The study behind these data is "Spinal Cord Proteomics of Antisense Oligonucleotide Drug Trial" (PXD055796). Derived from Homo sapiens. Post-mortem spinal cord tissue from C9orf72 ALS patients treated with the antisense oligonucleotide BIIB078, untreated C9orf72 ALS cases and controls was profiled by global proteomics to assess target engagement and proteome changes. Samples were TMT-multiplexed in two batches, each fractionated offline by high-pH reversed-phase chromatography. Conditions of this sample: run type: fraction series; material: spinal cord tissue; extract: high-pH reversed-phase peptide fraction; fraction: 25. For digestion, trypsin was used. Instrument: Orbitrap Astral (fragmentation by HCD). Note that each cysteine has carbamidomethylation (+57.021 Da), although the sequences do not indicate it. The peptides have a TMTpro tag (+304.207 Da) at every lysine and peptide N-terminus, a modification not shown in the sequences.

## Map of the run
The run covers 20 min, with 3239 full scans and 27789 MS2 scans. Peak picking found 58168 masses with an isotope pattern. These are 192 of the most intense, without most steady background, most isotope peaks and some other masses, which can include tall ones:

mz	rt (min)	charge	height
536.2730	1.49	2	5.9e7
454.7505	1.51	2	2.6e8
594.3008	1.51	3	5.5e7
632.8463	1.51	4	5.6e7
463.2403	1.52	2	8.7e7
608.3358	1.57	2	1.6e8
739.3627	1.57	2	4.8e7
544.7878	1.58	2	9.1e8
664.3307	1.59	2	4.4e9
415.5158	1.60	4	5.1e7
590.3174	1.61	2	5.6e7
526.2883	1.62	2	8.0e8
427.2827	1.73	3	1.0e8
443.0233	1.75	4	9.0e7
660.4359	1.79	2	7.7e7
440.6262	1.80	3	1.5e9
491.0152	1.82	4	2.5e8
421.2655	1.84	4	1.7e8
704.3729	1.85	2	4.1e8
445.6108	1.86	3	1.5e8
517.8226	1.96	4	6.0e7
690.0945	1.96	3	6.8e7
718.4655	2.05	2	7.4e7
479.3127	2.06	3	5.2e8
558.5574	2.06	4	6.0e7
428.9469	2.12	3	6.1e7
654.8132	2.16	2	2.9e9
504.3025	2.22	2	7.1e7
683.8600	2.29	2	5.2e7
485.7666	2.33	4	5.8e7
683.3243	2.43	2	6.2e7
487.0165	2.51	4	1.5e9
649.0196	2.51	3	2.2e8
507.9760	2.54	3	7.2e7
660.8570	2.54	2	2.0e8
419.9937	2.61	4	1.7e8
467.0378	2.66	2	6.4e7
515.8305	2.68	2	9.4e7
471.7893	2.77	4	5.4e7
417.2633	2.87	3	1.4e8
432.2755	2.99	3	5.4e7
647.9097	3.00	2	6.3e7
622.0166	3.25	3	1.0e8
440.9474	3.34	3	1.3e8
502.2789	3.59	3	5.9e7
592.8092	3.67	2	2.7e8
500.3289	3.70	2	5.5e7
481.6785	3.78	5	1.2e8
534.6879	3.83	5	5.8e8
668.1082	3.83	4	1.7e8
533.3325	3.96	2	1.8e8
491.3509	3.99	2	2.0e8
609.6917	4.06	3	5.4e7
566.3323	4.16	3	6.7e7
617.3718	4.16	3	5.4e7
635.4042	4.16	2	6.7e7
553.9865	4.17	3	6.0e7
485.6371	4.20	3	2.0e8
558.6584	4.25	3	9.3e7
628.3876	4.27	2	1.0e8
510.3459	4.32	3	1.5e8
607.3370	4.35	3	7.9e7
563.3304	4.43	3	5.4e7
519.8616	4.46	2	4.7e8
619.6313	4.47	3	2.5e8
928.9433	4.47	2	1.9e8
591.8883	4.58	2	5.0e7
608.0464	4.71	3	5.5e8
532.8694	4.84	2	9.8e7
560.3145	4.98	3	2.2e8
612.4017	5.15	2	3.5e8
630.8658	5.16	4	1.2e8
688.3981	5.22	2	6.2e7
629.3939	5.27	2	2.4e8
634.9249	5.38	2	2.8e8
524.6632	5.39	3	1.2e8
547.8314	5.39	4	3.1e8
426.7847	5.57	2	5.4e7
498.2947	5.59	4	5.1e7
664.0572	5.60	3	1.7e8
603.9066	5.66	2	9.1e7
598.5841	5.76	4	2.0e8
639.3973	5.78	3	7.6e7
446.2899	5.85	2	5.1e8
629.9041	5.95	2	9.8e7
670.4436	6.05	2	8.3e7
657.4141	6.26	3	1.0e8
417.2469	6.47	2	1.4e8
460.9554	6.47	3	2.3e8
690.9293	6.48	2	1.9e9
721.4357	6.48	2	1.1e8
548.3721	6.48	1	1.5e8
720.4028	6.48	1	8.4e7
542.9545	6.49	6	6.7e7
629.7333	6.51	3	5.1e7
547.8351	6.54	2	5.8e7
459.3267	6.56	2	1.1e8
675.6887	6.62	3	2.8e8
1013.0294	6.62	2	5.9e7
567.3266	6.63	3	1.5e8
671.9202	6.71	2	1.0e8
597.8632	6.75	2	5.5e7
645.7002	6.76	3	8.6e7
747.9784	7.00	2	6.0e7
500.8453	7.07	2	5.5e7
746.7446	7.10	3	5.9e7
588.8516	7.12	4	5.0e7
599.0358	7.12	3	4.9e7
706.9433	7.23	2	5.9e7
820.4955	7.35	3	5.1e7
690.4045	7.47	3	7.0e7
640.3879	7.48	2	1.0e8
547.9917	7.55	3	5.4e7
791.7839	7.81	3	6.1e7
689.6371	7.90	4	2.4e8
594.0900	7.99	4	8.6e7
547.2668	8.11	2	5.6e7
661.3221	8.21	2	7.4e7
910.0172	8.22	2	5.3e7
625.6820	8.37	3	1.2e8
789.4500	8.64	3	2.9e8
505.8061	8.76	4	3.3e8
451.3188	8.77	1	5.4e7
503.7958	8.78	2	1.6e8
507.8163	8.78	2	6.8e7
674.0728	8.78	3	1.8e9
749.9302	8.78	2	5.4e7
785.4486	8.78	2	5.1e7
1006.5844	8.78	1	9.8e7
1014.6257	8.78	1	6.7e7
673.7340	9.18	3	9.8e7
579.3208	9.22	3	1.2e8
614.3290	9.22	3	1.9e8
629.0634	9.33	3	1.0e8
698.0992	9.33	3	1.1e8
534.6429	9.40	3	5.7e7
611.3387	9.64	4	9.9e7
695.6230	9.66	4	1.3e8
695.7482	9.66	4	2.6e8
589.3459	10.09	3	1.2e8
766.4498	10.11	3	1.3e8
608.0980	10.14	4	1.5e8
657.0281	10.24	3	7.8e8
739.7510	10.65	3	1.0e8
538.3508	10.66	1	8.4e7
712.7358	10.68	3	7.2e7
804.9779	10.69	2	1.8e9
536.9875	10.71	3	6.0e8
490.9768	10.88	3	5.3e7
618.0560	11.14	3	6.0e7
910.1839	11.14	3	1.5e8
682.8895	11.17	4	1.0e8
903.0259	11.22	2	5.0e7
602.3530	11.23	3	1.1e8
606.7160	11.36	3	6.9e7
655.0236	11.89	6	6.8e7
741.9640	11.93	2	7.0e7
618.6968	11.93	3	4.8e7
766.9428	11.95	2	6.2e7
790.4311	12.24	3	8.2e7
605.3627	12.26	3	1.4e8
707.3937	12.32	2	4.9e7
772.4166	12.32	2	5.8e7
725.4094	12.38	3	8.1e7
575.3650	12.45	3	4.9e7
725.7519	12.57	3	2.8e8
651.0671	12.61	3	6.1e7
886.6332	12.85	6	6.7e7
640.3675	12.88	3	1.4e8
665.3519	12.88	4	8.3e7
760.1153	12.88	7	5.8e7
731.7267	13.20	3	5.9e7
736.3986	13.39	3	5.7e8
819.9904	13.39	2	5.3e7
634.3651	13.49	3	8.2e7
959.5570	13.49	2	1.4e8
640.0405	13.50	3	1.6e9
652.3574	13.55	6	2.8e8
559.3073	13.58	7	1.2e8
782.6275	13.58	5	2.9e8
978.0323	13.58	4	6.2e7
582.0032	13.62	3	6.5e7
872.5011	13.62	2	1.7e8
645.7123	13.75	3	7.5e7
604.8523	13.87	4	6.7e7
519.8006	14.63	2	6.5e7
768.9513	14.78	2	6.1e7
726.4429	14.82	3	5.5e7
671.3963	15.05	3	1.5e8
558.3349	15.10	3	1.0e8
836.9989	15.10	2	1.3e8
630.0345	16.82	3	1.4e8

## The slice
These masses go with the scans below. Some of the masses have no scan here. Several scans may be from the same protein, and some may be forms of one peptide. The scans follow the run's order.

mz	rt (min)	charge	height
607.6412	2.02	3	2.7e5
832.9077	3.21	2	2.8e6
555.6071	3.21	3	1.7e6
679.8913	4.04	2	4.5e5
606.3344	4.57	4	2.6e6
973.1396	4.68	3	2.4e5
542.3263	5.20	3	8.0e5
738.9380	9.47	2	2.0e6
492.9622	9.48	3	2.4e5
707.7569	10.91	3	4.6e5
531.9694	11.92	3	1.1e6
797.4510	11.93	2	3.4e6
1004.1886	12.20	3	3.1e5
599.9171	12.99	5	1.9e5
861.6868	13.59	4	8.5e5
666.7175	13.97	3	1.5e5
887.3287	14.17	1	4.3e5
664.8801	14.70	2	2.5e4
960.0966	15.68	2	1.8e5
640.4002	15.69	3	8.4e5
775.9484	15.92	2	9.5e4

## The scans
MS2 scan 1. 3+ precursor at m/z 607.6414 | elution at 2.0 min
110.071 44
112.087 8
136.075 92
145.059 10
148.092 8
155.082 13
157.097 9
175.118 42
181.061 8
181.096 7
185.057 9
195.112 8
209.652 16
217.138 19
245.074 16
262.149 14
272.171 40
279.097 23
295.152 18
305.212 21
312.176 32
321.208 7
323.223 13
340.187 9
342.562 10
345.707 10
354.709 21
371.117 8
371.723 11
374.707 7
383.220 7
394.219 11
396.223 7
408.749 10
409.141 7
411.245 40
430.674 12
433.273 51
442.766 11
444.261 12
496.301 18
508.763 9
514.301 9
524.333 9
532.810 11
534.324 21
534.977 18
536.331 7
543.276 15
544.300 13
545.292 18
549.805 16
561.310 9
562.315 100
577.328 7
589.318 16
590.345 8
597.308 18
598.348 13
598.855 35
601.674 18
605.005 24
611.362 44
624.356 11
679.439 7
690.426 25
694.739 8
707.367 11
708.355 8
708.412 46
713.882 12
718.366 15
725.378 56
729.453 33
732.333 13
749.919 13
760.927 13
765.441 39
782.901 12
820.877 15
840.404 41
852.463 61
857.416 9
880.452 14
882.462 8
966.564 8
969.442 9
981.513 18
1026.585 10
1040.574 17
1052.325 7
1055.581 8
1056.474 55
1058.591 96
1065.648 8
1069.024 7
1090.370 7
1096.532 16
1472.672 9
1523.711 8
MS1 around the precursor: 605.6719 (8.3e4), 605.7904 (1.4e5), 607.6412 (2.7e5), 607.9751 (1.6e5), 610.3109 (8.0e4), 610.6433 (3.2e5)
Annotation:
110.071,Imm-H
112.087,Imm-R-NH3
136.075,Imm-Y
145.059,internal-SG
155.082,internal-GP
175.118,y(1)
245.074,internal-DE
279.097,internal-YD
295.152,y(2)-NH3
305.212,tag ion
312.176,y(2)
345.707,y(6)-H2O++
354.709,y(6)++
374.707,y(7)-NH3++
383.220,y(7)++
394.219,y(3)-NH3
411.245,y(3)
433.273,b(1)
524.333,y(4)
534.324,a(2)
544.300,b(2)-H2O
545.292,b(2)-NH3
562.315,b(2)
611.362,y(5)
707.367,b(3)-H2O
708.355,b(3)-NH3
708.412,y(6)
725.378,b(3)
765.441,y(7)
840.404,b(4)
852.463,y(8)
969.442,b(5)
981.513,y(9)
1056.474,b(6)
1096.532,y(10)
Proposed peptide: QEYDESGPSIVHR
Reliability: 0.99
Competing matches: none

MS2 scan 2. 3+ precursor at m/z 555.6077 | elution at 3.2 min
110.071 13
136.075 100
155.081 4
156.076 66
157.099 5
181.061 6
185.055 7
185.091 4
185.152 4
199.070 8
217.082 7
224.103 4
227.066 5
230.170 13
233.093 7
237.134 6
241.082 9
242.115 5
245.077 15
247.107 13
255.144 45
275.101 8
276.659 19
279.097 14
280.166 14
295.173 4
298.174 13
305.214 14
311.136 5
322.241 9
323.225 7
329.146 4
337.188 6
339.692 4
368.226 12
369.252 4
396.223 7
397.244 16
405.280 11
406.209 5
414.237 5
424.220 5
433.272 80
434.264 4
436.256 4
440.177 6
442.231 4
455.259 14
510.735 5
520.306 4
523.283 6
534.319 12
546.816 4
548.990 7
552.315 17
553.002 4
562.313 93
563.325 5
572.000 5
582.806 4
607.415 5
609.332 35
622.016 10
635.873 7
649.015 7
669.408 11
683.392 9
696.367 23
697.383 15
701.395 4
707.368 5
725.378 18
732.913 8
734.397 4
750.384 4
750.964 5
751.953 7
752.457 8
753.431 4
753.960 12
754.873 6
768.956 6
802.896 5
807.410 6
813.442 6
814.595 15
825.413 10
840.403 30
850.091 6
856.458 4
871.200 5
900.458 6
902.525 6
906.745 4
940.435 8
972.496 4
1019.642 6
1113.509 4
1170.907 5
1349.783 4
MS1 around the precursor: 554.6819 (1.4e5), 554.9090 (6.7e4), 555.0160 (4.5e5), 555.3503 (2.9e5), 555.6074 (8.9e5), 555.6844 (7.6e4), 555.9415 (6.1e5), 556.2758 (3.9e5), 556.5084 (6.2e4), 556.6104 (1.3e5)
Against scan 1, this peptide measures about 156.10 Da lighter. Recurring here: scan 1's b(1), b(2), b(3) and b(4). Moved by the same mass: scan 1's y(2) to 156.076 (y(1) here), y(3) to 255.144 (y(2) here), y(4) to 368.226 (y(3) here), y(5) to 455.259 (y(4) here), y(6) to 552.315 (y(5) here).
Annotation:
110.071,Imm-H
136.075,Imm-Y
155.081,internal-GP
156.076,y(1)
185.091,internal-PS
199.070,internal-ES-H2O
217.082,internal-ES
224.103,internal-SGP-H2O
227.066,internal-DE-H2O
237.134,y(2)-H2O
242.115,internal-SGP
245.077,internal-DE
255.144,y(2)
276.659,y(5)++
279.097,internal-YD
280.166,internal-PSI-H2O
298.174,internal-PSI
305.214,tag ion
329.146,internal-SGPS
368.226,y(3)
397.244,internal-PSIV
405.280,a(1)
433.272,b(1)
455.259,y(4)
534.319,a(2)
552.315,y(5)
562.313,b(2)
609.332,y(6)
696.367,y(7)
697.383,a(3)
707.368,b(3)-H2O
725.378,b(3)
825.413,y(8)
840.403,b(4)
940.435,y(9)
1113.509,b(7)
Proposed peptide: QEYDESGPSIVH
Reliability: 0.99
Competing matches: none

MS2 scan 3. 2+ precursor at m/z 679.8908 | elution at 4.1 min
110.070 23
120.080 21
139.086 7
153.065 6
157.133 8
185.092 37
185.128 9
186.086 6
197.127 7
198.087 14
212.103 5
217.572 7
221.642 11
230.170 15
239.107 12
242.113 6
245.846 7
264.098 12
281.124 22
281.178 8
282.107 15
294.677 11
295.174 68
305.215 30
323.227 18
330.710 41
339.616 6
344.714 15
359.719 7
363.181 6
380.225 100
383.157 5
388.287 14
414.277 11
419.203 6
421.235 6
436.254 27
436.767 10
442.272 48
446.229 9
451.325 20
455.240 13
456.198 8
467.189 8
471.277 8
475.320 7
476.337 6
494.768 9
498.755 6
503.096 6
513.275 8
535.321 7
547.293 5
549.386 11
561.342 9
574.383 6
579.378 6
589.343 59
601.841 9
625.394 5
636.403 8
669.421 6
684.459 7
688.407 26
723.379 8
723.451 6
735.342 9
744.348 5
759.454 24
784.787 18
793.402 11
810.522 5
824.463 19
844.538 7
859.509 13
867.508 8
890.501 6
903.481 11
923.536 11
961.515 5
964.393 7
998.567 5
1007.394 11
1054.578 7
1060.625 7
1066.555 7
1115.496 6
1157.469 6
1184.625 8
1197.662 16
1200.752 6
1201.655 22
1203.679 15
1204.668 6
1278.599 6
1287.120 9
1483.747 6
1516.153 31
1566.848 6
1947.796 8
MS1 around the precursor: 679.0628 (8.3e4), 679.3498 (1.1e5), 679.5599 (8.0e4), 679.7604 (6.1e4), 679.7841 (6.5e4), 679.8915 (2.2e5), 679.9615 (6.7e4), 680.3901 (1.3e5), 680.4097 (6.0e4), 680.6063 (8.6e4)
Annotation:
305.215,tag ion
436.254,b(1)
451.325,y(1)
535.321,b(2)
579.378,y(2)
636.403,y(3)
723.379,b(4)
824.463,y(5)
923.536,y(6)
Proposed peptide: MVGMGQK
Reliability: 0.65
Competing matches: none

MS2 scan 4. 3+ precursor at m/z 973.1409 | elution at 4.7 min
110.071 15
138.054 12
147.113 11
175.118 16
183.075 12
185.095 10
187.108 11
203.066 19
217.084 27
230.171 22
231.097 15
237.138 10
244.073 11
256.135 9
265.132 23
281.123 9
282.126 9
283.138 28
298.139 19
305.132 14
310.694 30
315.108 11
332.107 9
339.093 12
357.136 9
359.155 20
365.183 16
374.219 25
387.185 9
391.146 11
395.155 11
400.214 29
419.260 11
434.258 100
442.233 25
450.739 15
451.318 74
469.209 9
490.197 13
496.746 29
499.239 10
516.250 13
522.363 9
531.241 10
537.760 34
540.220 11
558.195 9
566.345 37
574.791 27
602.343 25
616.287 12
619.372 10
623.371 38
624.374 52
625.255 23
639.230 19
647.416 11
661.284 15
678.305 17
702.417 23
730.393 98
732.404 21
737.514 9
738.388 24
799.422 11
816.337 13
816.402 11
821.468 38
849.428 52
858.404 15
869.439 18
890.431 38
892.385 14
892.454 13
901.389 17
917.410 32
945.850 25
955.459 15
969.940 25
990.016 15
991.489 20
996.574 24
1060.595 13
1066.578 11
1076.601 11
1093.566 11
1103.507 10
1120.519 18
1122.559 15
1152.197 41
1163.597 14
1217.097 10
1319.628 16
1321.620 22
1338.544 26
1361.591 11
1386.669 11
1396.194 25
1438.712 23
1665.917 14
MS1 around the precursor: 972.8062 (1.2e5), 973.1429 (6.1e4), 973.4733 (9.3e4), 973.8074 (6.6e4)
Annotation:
359.155,internal-TEQ
387.185,internal-ATVD
400.214,internal-QATV
434.258,b(1)
451.318,y(1)
566.345,y(2)
602.343,b(3)
623.371,y(3)
624.374,y(3) iso1
730.393,b(4)
738.388,y(4)
849.428,y(5)-NH3
890.431,b(5)
991.489,b(6)
1066.578,y(7)
1103.507,b(7)-NH3
1120.519,b(7)
1163.597,y(8)-NH3
1319.628,b(9)
Proposed peptide: EPAQCTEQATVDTNSLQN[+0.9840]GDK selected as M+2
Reliability: 0.90
Competing matches: none

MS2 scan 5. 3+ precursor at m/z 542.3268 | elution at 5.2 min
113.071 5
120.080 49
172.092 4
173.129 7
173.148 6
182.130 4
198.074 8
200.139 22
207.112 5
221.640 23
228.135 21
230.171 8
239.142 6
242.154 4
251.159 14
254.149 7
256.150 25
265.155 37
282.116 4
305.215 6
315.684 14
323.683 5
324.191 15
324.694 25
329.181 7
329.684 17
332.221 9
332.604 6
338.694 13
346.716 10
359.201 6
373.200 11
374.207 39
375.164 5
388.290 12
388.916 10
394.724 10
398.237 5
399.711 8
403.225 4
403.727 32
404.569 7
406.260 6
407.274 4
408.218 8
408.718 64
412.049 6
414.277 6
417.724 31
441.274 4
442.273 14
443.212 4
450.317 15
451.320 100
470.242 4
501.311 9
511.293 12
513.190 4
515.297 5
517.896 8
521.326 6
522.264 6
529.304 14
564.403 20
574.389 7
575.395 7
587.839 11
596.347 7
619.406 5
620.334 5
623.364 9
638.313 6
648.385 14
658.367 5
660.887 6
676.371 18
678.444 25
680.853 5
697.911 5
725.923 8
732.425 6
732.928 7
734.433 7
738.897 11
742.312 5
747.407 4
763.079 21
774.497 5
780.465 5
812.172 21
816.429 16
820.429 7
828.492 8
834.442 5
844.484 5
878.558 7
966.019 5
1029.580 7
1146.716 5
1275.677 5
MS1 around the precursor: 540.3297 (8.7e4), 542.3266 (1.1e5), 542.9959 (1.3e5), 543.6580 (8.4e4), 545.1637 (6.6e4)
Annotation:
120.080,Imm-F
200.139,internal-LN-CO
221.640,b(1)++
228.135,internal-LN
256.150,b(2)-H2O++
265.155,b(2)++
305.215,tag ion
329.684,b(3)-H2O++
338.694,b(3)++
374.207,b(4)++
408.718,b(5)-H2O++
414.277,a(1)
417.724,b(5)++
442.273,b(1)
451.320,y(1)
501.311,a(2)
511.293,b(2)-H2O
529.304,b(2)
564.403,y(2)
648.385,a(3)
658.367,b(3)-H2O
676.371,b(3)
678.444,y(3)
747.407,b(4)
774.497,y(4)-NH3
816.429,b(5)-H2O
834.442,b(5)
878.558,y(5)
Proposed peptide: HSFASLNIK
Reliability: 0.99
Competing matches: none

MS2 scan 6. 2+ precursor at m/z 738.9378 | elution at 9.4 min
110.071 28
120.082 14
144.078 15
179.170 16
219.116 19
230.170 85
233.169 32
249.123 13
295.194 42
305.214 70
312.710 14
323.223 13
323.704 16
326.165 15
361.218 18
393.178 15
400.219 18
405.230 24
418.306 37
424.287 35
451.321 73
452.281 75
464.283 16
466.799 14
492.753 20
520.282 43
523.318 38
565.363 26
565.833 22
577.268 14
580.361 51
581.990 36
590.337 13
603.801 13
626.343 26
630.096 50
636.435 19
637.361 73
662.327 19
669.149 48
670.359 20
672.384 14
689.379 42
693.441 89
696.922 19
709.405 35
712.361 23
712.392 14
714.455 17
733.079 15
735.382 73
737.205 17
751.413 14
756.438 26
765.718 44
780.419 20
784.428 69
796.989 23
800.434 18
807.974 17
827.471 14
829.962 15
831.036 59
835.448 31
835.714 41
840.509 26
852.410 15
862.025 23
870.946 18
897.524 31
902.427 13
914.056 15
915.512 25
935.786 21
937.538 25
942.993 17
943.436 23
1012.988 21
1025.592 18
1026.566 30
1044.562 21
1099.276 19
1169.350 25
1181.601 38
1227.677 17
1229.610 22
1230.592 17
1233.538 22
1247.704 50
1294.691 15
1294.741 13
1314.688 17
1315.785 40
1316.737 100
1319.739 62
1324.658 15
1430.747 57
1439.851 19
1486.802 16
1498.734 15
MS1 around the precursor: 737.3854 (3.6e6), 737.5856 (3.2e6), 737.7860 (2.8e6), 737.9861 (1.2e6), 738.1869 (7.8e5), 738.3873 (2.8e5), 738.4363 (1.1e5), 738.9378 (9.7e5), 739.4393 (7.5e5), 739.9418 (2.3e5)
Annotation:
120.082,Imm-F
305.214,tag ion
424.287,a(1)
451.321,y(1)
452.281,b(1)
523.318,b(2)
580.361,y(2)
637.361,b(3)
693.441,y(3)
756.438,a(4)
784.428,b(4)
840.509,y(4)
1025.592,y(6)
Proposed peptide: FANFIEK
Reliability: 0.99
Competing matches: none

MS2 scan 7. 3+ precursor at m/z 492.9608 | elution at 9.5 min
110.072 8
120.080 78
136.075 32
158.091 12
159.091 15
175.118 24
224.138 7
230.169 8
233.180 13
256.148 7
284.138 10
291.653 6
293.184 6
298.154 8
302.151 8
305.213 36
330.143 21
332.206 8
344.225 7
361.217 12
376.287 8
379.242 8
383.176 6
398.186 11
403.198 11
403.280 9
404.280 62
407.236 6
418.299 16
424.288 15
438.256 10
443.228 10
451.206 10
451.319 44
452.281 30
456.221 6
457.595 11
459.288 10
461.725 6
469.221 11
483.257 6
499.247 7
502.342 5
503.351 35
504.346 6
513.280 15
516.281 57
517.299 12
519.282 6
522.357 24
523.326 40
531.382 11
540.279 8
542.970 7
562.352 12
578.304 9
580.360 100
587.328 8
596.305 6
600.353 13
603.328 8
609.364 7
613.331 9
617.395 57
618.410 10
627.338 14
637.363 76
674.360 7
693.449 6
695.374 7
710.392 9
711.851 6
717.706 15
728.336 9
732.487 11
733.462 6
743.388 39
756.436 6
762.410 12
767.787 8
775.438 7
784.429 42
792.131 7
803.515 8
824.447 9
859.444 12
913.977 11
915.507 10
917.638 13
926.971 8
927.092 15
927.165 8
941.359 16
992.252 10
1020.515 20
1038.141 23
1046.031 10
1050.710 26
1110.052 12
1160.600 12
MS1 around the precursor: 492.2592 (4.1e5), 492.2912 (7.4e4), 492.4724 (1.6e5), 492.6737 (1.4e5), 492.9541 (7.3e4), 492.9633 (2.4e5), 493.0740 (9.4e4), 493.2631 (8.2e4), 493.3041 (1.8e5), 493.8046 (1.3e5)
The same neutral mass as scan 6, at another charge and at about the same time. Recurring here: that scan's b(1), b(3), b(4), y(1), y(2) and y(3).
Annotation:
120.080,Imm-F
305.213,tag ion
424.288,a(1)
451.319,y(1)
452.281,b(1)
562.352,y(2)-H2O
580.360,y(2)
609.364,a(3)
637.363,b(3)
693.449,y(3)
756.436,a(4)
784.429,b(4)
Proposed peptide: FANFIEK
Reliability: 0.99
Competing matches: none

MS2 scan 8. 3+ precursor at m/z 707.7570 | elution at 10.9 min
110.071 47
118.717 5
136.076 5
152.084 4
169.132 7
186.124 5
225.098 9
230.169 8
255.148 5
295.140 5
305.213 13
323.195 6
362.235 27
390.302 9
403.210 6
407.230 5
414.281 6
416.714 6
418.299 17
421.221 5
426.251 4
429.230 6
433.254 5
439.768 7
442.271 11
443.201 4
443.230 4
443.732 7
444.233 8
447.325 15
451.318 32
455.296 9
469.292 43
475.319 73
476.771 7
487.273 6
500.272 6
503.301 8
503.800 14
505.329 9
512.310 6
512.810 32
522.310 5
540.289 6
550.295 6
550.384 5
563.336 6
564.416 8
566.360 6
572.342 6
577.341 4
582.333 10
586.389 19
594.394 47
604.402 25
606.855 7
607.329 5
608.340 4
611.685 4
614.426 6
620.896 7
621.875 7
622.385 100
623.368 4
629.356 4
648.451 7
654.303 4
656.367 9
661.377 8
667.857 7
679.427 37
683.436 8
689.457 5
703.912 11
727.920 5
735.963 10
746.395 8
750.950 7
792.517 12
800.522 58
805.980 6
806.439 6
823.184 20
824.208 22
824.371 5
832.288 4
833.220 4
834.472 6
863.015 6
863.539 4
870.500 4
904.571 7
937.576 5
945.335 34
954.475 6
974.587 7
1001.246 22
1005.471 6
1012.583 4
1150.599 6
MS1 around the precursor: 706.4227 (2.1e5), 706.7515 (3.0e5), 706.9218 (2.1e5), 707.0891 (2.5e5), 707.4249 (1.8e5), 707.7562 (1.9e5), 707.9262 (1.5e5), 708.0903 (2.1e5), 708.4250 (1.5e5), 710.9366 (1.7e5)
Annotation:
110.071,Imm-H
305.213,tag ion
390.302,a(1)
418.299,b(1)
421.221,internal-PVHS
433.254,internal-VPVH
443.201,internal-HSFA
451.318,y(1)
469.292,b(6)++
503.800,b(7)-H2O++
505.329,b(2)
512.810,b(7)++
577.341,b(8)-H2O++
586.389,b(3)-H2O
604.402,b(3)
656.367,b(10)-H2O++
661.377,y(9)++
679.427,y(3)
683.436,b(4)-H2O
792.517,y(4)
800.522,b(5)
937.576,b(6)
Proposed peptide: ISVPVHSFASLN[+0.9840]IK
Reliability: 0.98
Competing matches: none

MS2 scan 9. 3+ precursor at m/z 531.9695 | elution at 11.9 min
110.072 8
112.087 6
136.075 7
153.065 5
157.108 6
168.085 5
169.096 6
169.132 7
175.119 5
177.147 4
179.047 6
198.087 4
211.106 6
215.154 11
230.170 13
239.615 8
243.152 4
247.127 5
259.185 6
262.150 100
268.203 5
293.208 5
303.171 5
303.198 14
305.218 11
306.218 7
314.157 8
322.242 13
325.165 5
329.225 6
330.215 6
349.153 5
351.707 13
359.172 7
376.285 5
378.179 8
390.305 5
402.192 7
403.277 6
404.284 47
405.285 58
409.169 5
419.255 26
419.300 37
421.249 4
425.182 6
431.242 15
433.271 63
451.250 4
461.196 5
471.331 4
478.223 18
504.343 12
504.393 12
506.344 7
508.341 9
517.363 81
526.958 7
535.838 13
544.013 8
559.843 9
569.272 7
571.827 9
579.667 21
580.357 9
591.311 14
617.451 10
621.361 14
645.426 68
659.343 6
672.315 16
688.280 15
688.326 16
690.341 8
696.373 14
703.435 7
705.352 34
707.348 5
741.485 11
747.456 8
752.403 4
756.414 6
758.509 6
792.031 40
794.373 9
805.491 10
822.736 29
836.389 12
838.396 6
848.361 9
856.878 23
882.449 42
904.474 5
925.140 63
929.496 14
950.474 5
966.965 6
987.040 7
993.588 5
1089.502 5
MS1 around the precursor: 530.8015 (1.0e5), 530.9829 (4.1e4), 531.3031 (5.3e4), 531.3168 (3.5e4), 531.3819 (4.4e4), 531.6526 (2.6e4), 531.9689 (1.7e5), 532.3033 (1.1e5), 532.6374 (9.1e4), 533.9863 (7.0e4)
Annotation:
112.087,Imm-R-NH3
157.108,y(1)-H2O
175.119,y(1)
239.615,y(4)++
262.150,y(2)
359.172,y(3)-H2O
376.285,a(1)
404.284,b(1)
461.196,y(4)-NH3
478.223,y(4)
517.363,b(2)
591.311,y(5)
645.426,b(3)
688.326,y(6)-NH3
705.352,y(6)
741.485,b(4)-NH3
758.509,b(4)
836.389,y(7)
Proposed peptide: VLQLMNLTDSR
Reliability: 0.99
Competing matches: none

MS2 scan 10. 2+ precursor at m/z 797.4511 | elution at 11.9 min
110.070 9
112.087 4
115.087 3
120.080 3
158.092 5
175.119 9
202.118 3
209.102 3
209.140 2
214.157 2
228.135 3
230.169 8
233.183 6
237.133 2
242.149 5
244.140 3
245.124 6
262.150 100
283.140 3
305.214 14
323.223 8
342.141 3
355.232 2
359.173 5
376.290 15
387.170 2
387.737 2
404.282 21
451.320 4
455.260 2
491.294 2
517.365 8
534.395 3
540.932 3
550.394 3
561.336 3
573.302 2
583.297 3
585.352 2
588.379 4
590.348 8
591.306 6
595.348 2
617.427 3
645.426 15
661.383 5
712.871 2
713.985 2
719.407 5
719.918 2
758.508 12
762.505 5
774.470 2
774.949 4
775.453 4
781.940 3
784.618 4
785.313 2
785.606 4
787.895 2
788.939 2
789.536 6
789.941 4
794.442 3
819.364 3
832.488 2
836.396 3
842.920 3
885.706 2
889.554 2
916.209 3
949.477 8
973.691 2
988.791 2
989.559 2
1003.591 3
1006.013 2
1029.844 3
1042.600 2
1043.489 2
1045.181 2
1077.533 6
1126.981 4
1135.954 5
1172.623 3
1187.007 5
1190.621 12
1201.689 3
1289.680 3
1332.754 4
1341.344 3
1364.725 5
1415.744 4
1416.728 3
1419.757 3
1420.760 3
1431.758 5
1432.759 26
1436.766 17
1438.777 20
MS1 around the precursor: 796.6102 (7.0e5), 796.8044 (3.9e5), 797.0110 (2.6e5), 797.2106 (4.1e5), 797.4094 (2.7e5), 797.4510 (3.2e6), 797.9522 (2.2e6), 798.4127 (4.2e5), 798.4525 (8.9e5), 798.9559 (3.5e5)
Same neutral mass as scan 9, at another charge and at about the same time. Recurring here: that scan's b(1), b(2), b(3), b(4), y(1), y(2), y(5) and y(7).
Annotation:
112.087,Imm-R-NH3
158.092,y(1)-NH3
175.119,y(1)
214.157,internal-LQ-CO
228.135,internal-NL
242.149,internal-LQ
244.140,y(2)-H2O
245.124,y(2)-NH3
262.150,y(2)
305.214,tag ion
355.232,internal-LQL
359.173,y(3)-H2O
376.290,a(1)
404.282,b(1)
517.365,b(2)
573.302,y(5)-H2O
591.306,y(5)
617.427,a(3)
645.426,b(3)
758.508,b(4)
788.939,precursor-NH3++
819.364,y(7)-NH3
836.396,y(7)
889.554,b(5)
949.477,y(8)
1003.591,b(6)
1077.533,y(9)
1172.623,y(10)-H2O
1190.621,y(10)
1332.754,b(9)
Proposed peptide: VLQLMNLTDSR
Reliability: 0.99
Competing matches: none

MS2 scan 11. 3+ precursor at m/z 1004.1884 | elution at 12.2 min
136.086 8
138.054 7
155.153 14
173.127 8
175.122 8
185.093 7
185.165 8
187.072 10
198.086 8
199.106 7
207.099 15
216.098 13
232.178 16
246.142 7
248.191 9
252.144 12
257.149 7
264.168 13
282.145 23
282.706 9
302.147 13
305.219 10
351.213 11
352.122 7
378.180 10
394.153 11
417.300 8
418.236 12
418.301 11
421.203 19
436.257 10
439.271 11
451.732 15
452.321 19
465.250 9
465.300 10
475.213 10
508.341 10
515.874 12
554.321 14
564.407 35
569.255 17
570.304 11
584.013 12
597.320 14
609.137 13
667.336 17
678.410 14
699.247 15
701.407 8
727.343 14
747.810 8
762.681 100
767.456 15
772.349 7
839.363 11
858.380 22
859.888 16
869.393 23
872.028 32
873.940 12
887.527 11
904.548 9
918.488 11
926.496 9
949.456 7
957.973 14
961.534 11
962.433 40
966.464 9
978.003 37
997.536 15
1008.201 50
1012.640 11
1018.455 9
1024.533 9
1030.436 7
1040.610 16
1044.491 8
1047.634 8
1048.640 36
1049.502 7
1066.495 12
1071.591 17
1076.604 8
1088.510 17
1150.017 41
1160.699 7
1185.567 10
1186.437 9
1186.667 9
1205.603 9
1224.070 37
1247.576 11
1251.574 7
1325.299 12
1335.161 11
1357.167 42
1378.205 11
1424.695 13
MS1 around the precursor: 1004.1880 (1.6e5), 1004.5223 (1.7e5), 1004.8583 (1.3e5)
Annotation:
282.706,y(2)++
465.300,a(2)
564.407,y(2)
869.393,b(5)
966.464,b(6)
1048.640,y(6)
1049.502,b(7)-H2O
1071.591,y(16)++
1205.603,b(9)-CH4SO
1224.070,b(19)++
1251.574,b(9)-H2O
Proposed peptide: STM[+15.9949]DNPTTTQYASLMHSFILK
Reliability: 0.60
Competing matches: none

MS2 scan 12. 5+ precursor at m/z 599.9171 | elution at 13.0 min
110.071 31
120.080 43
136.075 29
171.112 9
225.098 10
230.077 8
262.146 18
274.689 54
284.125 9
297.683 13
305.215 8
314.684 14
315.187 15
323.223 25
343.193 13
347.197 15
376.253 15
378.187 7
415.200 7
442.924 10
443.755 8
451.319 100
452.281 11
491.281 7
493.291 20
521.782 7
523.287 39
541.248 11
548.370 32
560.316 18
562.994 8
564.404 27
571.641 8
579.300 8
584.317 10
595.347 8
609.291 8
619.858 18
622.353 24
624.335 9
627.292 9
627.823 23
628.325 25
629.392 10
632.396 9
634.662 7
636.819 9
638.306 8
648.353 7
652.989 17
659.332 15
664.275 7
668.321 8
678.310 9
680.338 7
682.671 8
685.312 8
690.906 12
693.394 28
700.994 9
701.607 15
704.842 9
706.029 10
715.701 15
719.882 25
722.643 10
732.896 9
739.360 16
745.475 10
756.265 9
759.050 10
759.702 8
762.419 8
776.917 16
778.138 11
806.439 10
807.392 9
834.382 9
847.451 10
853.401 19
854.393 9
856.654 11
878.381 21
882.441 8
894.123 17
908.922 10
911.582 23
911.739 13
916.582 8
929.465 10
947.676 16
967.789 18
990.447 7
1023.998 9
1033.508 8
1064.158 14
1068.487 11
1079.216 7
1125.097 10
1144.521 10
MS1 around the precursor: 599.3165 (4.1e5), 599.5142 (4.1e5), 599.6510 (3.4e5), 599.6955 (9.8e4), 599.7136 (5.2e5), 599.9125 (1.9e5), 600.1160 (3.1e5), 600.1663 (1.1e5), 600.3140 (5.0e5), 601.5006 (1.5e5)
Annotation:
110.071,Imm-H
120.080,Imm-F
136.075,Imm-Y
305.215,tag ion
451.319,y(1)
493.291,b(2)
564.404,y(2)
624.335,b(3)
739.360,b(4)
853.401,b(5)
911.582,y(5)
1033.508,b(7)-H2O
Proposed peptide: STMDNPTTTQYASLMHSFILK selected as M+1
Reliability: 0.90
Competing matches: none

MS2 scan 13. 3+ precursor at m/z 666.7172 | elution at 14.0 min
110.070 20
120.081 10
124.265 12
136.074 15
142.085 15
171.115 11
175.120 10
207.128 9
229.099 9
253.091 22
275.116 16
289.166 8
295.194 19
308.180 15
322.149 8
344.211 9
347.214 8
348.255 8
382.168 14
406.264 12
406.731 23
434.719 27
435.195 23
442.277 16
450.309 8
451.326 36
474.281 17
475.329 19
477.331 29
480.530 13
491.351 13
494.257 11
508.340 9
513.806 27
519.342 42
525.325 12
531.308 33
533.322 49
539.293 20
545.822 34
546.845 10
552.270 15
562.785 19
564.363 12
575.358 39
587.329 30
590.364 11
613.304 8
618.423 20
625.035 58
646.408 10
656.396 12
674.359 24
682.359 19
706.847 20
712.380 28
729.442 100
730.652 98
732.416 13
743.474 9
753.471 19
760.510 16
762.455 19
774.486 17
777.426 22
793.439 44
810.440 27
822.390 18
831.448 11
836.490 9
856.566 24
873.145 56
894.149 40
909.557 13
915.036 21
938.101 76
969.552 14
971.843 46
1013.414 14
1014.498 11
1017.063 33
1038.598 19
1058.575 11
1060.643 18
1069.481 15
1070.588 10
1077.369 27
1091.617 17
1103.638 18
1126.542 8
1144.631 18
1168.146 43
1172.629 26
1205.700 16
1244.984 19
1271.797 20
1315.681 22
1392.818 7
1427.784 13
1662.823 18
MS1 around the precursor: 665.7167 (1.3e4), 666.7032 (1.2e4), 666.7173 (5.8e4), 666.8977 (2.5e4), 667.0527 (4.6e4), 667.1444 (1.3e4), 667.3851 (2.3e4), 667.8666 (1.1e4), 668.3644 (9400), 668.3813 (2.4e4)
Annotation:
110.070,Imm-H
175.120,y(1)
533.322,b(2)
545.822,y(9)-H2O++
562.785,b(7)-H2O++
618.423,a(3)
646.408,b(3)
729.442,b(4)-CH4SO
743.474,y(6)
793.439,b(4)
856.566,y(7)
1091.617,y(9)-NH3
1205.700,y(10)
Proposed peptide: IDLM[+15.9949]PHDLITQLLR
Reliability: 0.90
Competing matches: none

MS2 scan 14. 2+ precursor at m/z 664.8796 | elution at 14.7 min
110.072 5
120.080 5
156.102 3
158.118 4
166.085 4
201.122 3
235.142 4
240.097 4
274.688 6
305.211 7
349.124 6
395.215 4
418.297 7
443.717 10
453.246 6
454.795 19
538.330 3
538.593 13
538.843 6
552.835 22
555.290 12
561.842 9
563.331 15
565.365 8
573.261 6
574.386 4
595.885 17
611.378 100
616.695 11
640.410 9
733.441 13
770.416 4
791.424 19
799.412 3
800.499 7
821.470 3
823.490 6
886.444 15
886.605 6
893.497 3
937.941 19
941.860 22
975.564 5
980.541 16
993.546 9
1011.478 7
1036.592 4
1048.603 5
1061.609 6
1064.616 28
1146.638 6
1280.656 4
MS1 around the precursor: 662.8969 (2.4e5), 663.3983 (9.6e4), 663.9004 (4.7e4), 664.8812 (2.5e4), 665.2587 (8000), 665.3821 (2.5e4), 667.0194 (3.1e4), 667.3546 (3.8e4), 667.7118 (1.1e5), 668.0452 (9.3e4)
Annotation: nothing assigned
Proposed peptide: none found

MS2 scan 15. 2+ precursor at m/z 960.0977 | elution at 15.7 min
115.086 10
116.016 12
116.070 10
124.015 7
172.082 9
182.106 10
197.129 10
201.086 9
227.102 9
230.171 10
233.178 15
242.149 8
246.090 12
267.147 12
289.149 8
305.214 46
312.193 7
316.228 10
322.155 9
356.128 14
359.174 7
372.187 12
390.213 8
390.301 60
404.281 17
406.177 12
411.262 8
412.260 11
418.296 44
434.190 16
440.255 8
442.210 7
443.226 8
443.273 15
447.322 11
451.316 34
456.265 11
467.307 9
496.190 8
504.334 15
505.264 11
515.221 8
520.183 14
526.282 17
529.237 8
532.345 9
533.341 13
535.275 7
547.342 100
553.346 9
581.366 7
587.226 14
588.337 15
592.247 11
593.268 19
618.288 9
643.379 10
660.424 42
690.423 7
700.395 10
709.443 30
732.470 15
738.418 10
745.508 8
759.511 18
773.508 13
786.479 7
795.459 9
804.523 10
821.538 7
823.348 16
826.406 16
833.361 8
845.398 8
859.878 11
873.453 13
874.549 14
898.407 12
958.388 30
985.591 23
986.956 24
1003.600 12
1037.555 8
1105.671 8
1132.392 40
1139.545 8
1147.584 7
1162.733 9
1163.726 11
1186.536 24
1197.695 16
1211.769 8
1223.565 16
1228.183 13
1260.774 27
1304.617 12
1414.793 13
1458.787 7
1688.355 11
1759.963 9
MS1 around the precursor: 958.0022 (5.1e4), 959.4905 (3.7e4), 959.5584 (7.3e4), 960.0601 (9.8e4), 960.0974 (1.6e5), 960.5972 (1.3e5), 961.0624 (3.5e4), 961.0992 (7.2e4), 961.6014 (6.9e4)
Annotation:
305.214,tag ion
390.301,a(1)
418.296,b(1)
451.316,y(1)
547.342,b(2)
660.424,b(3)
690.423,y(3)-H2O
738.418,internal-PEVLLW
985.591,b(6)
1162.733,y(7)
1163.726,y(7) iso1
1211.769,b(8)
Proposed peptide: IEIPEVLLWAK
Reliability: 0.99
Competing matches: none

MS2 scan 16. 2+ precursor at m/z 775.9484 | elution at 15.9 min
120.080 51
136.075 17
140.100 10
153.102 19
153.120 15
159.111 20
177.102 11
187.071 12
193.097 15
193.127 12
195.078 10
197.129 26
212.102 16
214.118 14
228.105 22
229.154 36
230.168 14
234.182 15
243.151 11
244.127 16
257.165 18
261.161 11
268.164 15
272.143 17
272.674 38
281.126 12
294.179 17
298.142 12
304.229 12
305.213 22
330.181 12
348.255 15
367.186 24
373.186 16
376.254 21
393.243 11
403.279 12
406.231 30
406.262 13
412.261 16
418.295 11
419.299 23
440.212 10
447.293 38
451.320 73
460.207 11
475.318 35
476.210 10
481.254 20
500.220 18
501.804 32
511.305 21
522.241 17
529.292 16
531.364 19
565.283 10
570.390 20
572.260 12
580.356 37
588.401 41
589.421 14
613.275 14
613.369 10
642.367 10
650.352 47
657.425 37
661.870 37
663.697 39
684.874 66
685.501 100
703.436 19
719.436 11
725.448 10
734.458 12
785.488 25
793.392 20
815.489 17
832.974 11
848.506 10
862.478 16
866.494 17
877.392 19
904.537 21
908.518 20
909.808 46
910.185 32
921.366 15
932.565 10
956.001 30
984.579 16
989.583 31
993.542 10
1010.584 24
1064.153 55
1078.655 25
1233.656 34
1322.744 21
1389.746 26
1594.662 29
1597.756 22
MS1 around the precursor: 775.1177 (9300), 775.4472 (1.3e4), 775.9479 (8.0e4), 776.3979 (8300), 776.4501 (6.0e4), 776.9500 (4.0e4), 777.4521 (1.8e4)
Annotation:
120.080,Imm-F
136.075,Imm-Y
229.154,y(2)
348.255,a(1)
376.254,b(1)
419.299,a(2)
447.293,b(2)
657.425,b(4)
785.488,b(6)
932.565,b(7)
989.583,b(8)
1322.744,b(11)
Proposed peptide: AAPLAGFGYGLPI
Reliability: 0.80
Competing matches: none

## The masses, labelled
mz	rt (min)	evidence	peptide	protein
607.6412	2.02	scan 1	QEYDESGPSIVHR	ACTG1 (or a close relative)
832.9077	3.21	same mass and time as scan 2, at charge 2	QEYDESGPSIVH	ACTG1 (or a close relative)
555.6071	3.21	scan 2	QEYDESGPSIVH	ACTG1 (or a close relative)
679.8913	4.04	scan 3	MVGMGQK (uncertain)	ACTG1 (or a close relative), if the peptide is right
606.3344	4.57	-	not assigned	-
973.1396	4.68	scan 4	EPAQCTEQATVDTNSLQN[+0.9840]GDK selected as M+2	BCAS1
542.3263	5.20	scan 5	HSFASLNIK	PRPH
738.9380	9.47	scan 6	FANFIEK	PRPH
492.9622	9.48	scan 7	FANFIEK	PRPH
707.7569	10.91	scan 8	ISVPVHSFASLN[+0.9840]IK	PRPH
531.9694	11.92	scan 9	VLQLMNLTDSR	XPO7
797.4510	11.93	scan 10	VLQLMNLTDSR	XPO7
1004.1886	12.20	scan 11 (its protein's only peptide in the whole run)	STM[+15.9949]DNPTTTQYASLMHSFILK (uncertain)	DYNLRB1, if the peptide is right (rests on one peptide)
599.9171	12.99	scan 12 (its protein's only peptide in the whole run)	STMDNPTTTQYASLMHSFILK selected as M+1	DYNLRB1 (rests on one peptide)
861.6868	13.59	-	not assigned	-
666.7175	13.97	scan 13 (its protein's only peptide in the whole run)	IDLM[+15.9949]PHDLITQLLR	TUBGCP2 (rests on one peptide)
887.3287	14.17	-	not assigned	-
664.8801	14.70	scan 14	not assigned	-
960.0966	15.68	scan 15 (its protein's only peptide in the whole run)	IEIPEVLLWAK	RAPGEF1 (rests on one peptide)
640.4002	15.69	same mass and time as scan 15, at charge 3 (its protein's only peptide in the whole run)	IEIPEVLLWAK	RAPGEF1 (rests on one peptide)
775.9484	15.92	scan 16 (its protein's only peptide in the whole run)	AAPLAGFGYGLPI (uncertain)	PDK3, if the peptide is right (rests on one peptide)

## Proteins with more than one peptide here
- Scans 1 and 2: 2 peptides of Actin, cytoplasmic 2 (ACTG1, P63261). These scans cover residues 360-372 of its 375 residues. Each could also come from a close relative. Scan 3 may belong here too.
- Scans 5, 6, 7 and 8: 3 peptides of Peripherin (PRPH, P41219). These scans cover residues 108-114 and 407-420 of its 470 residues.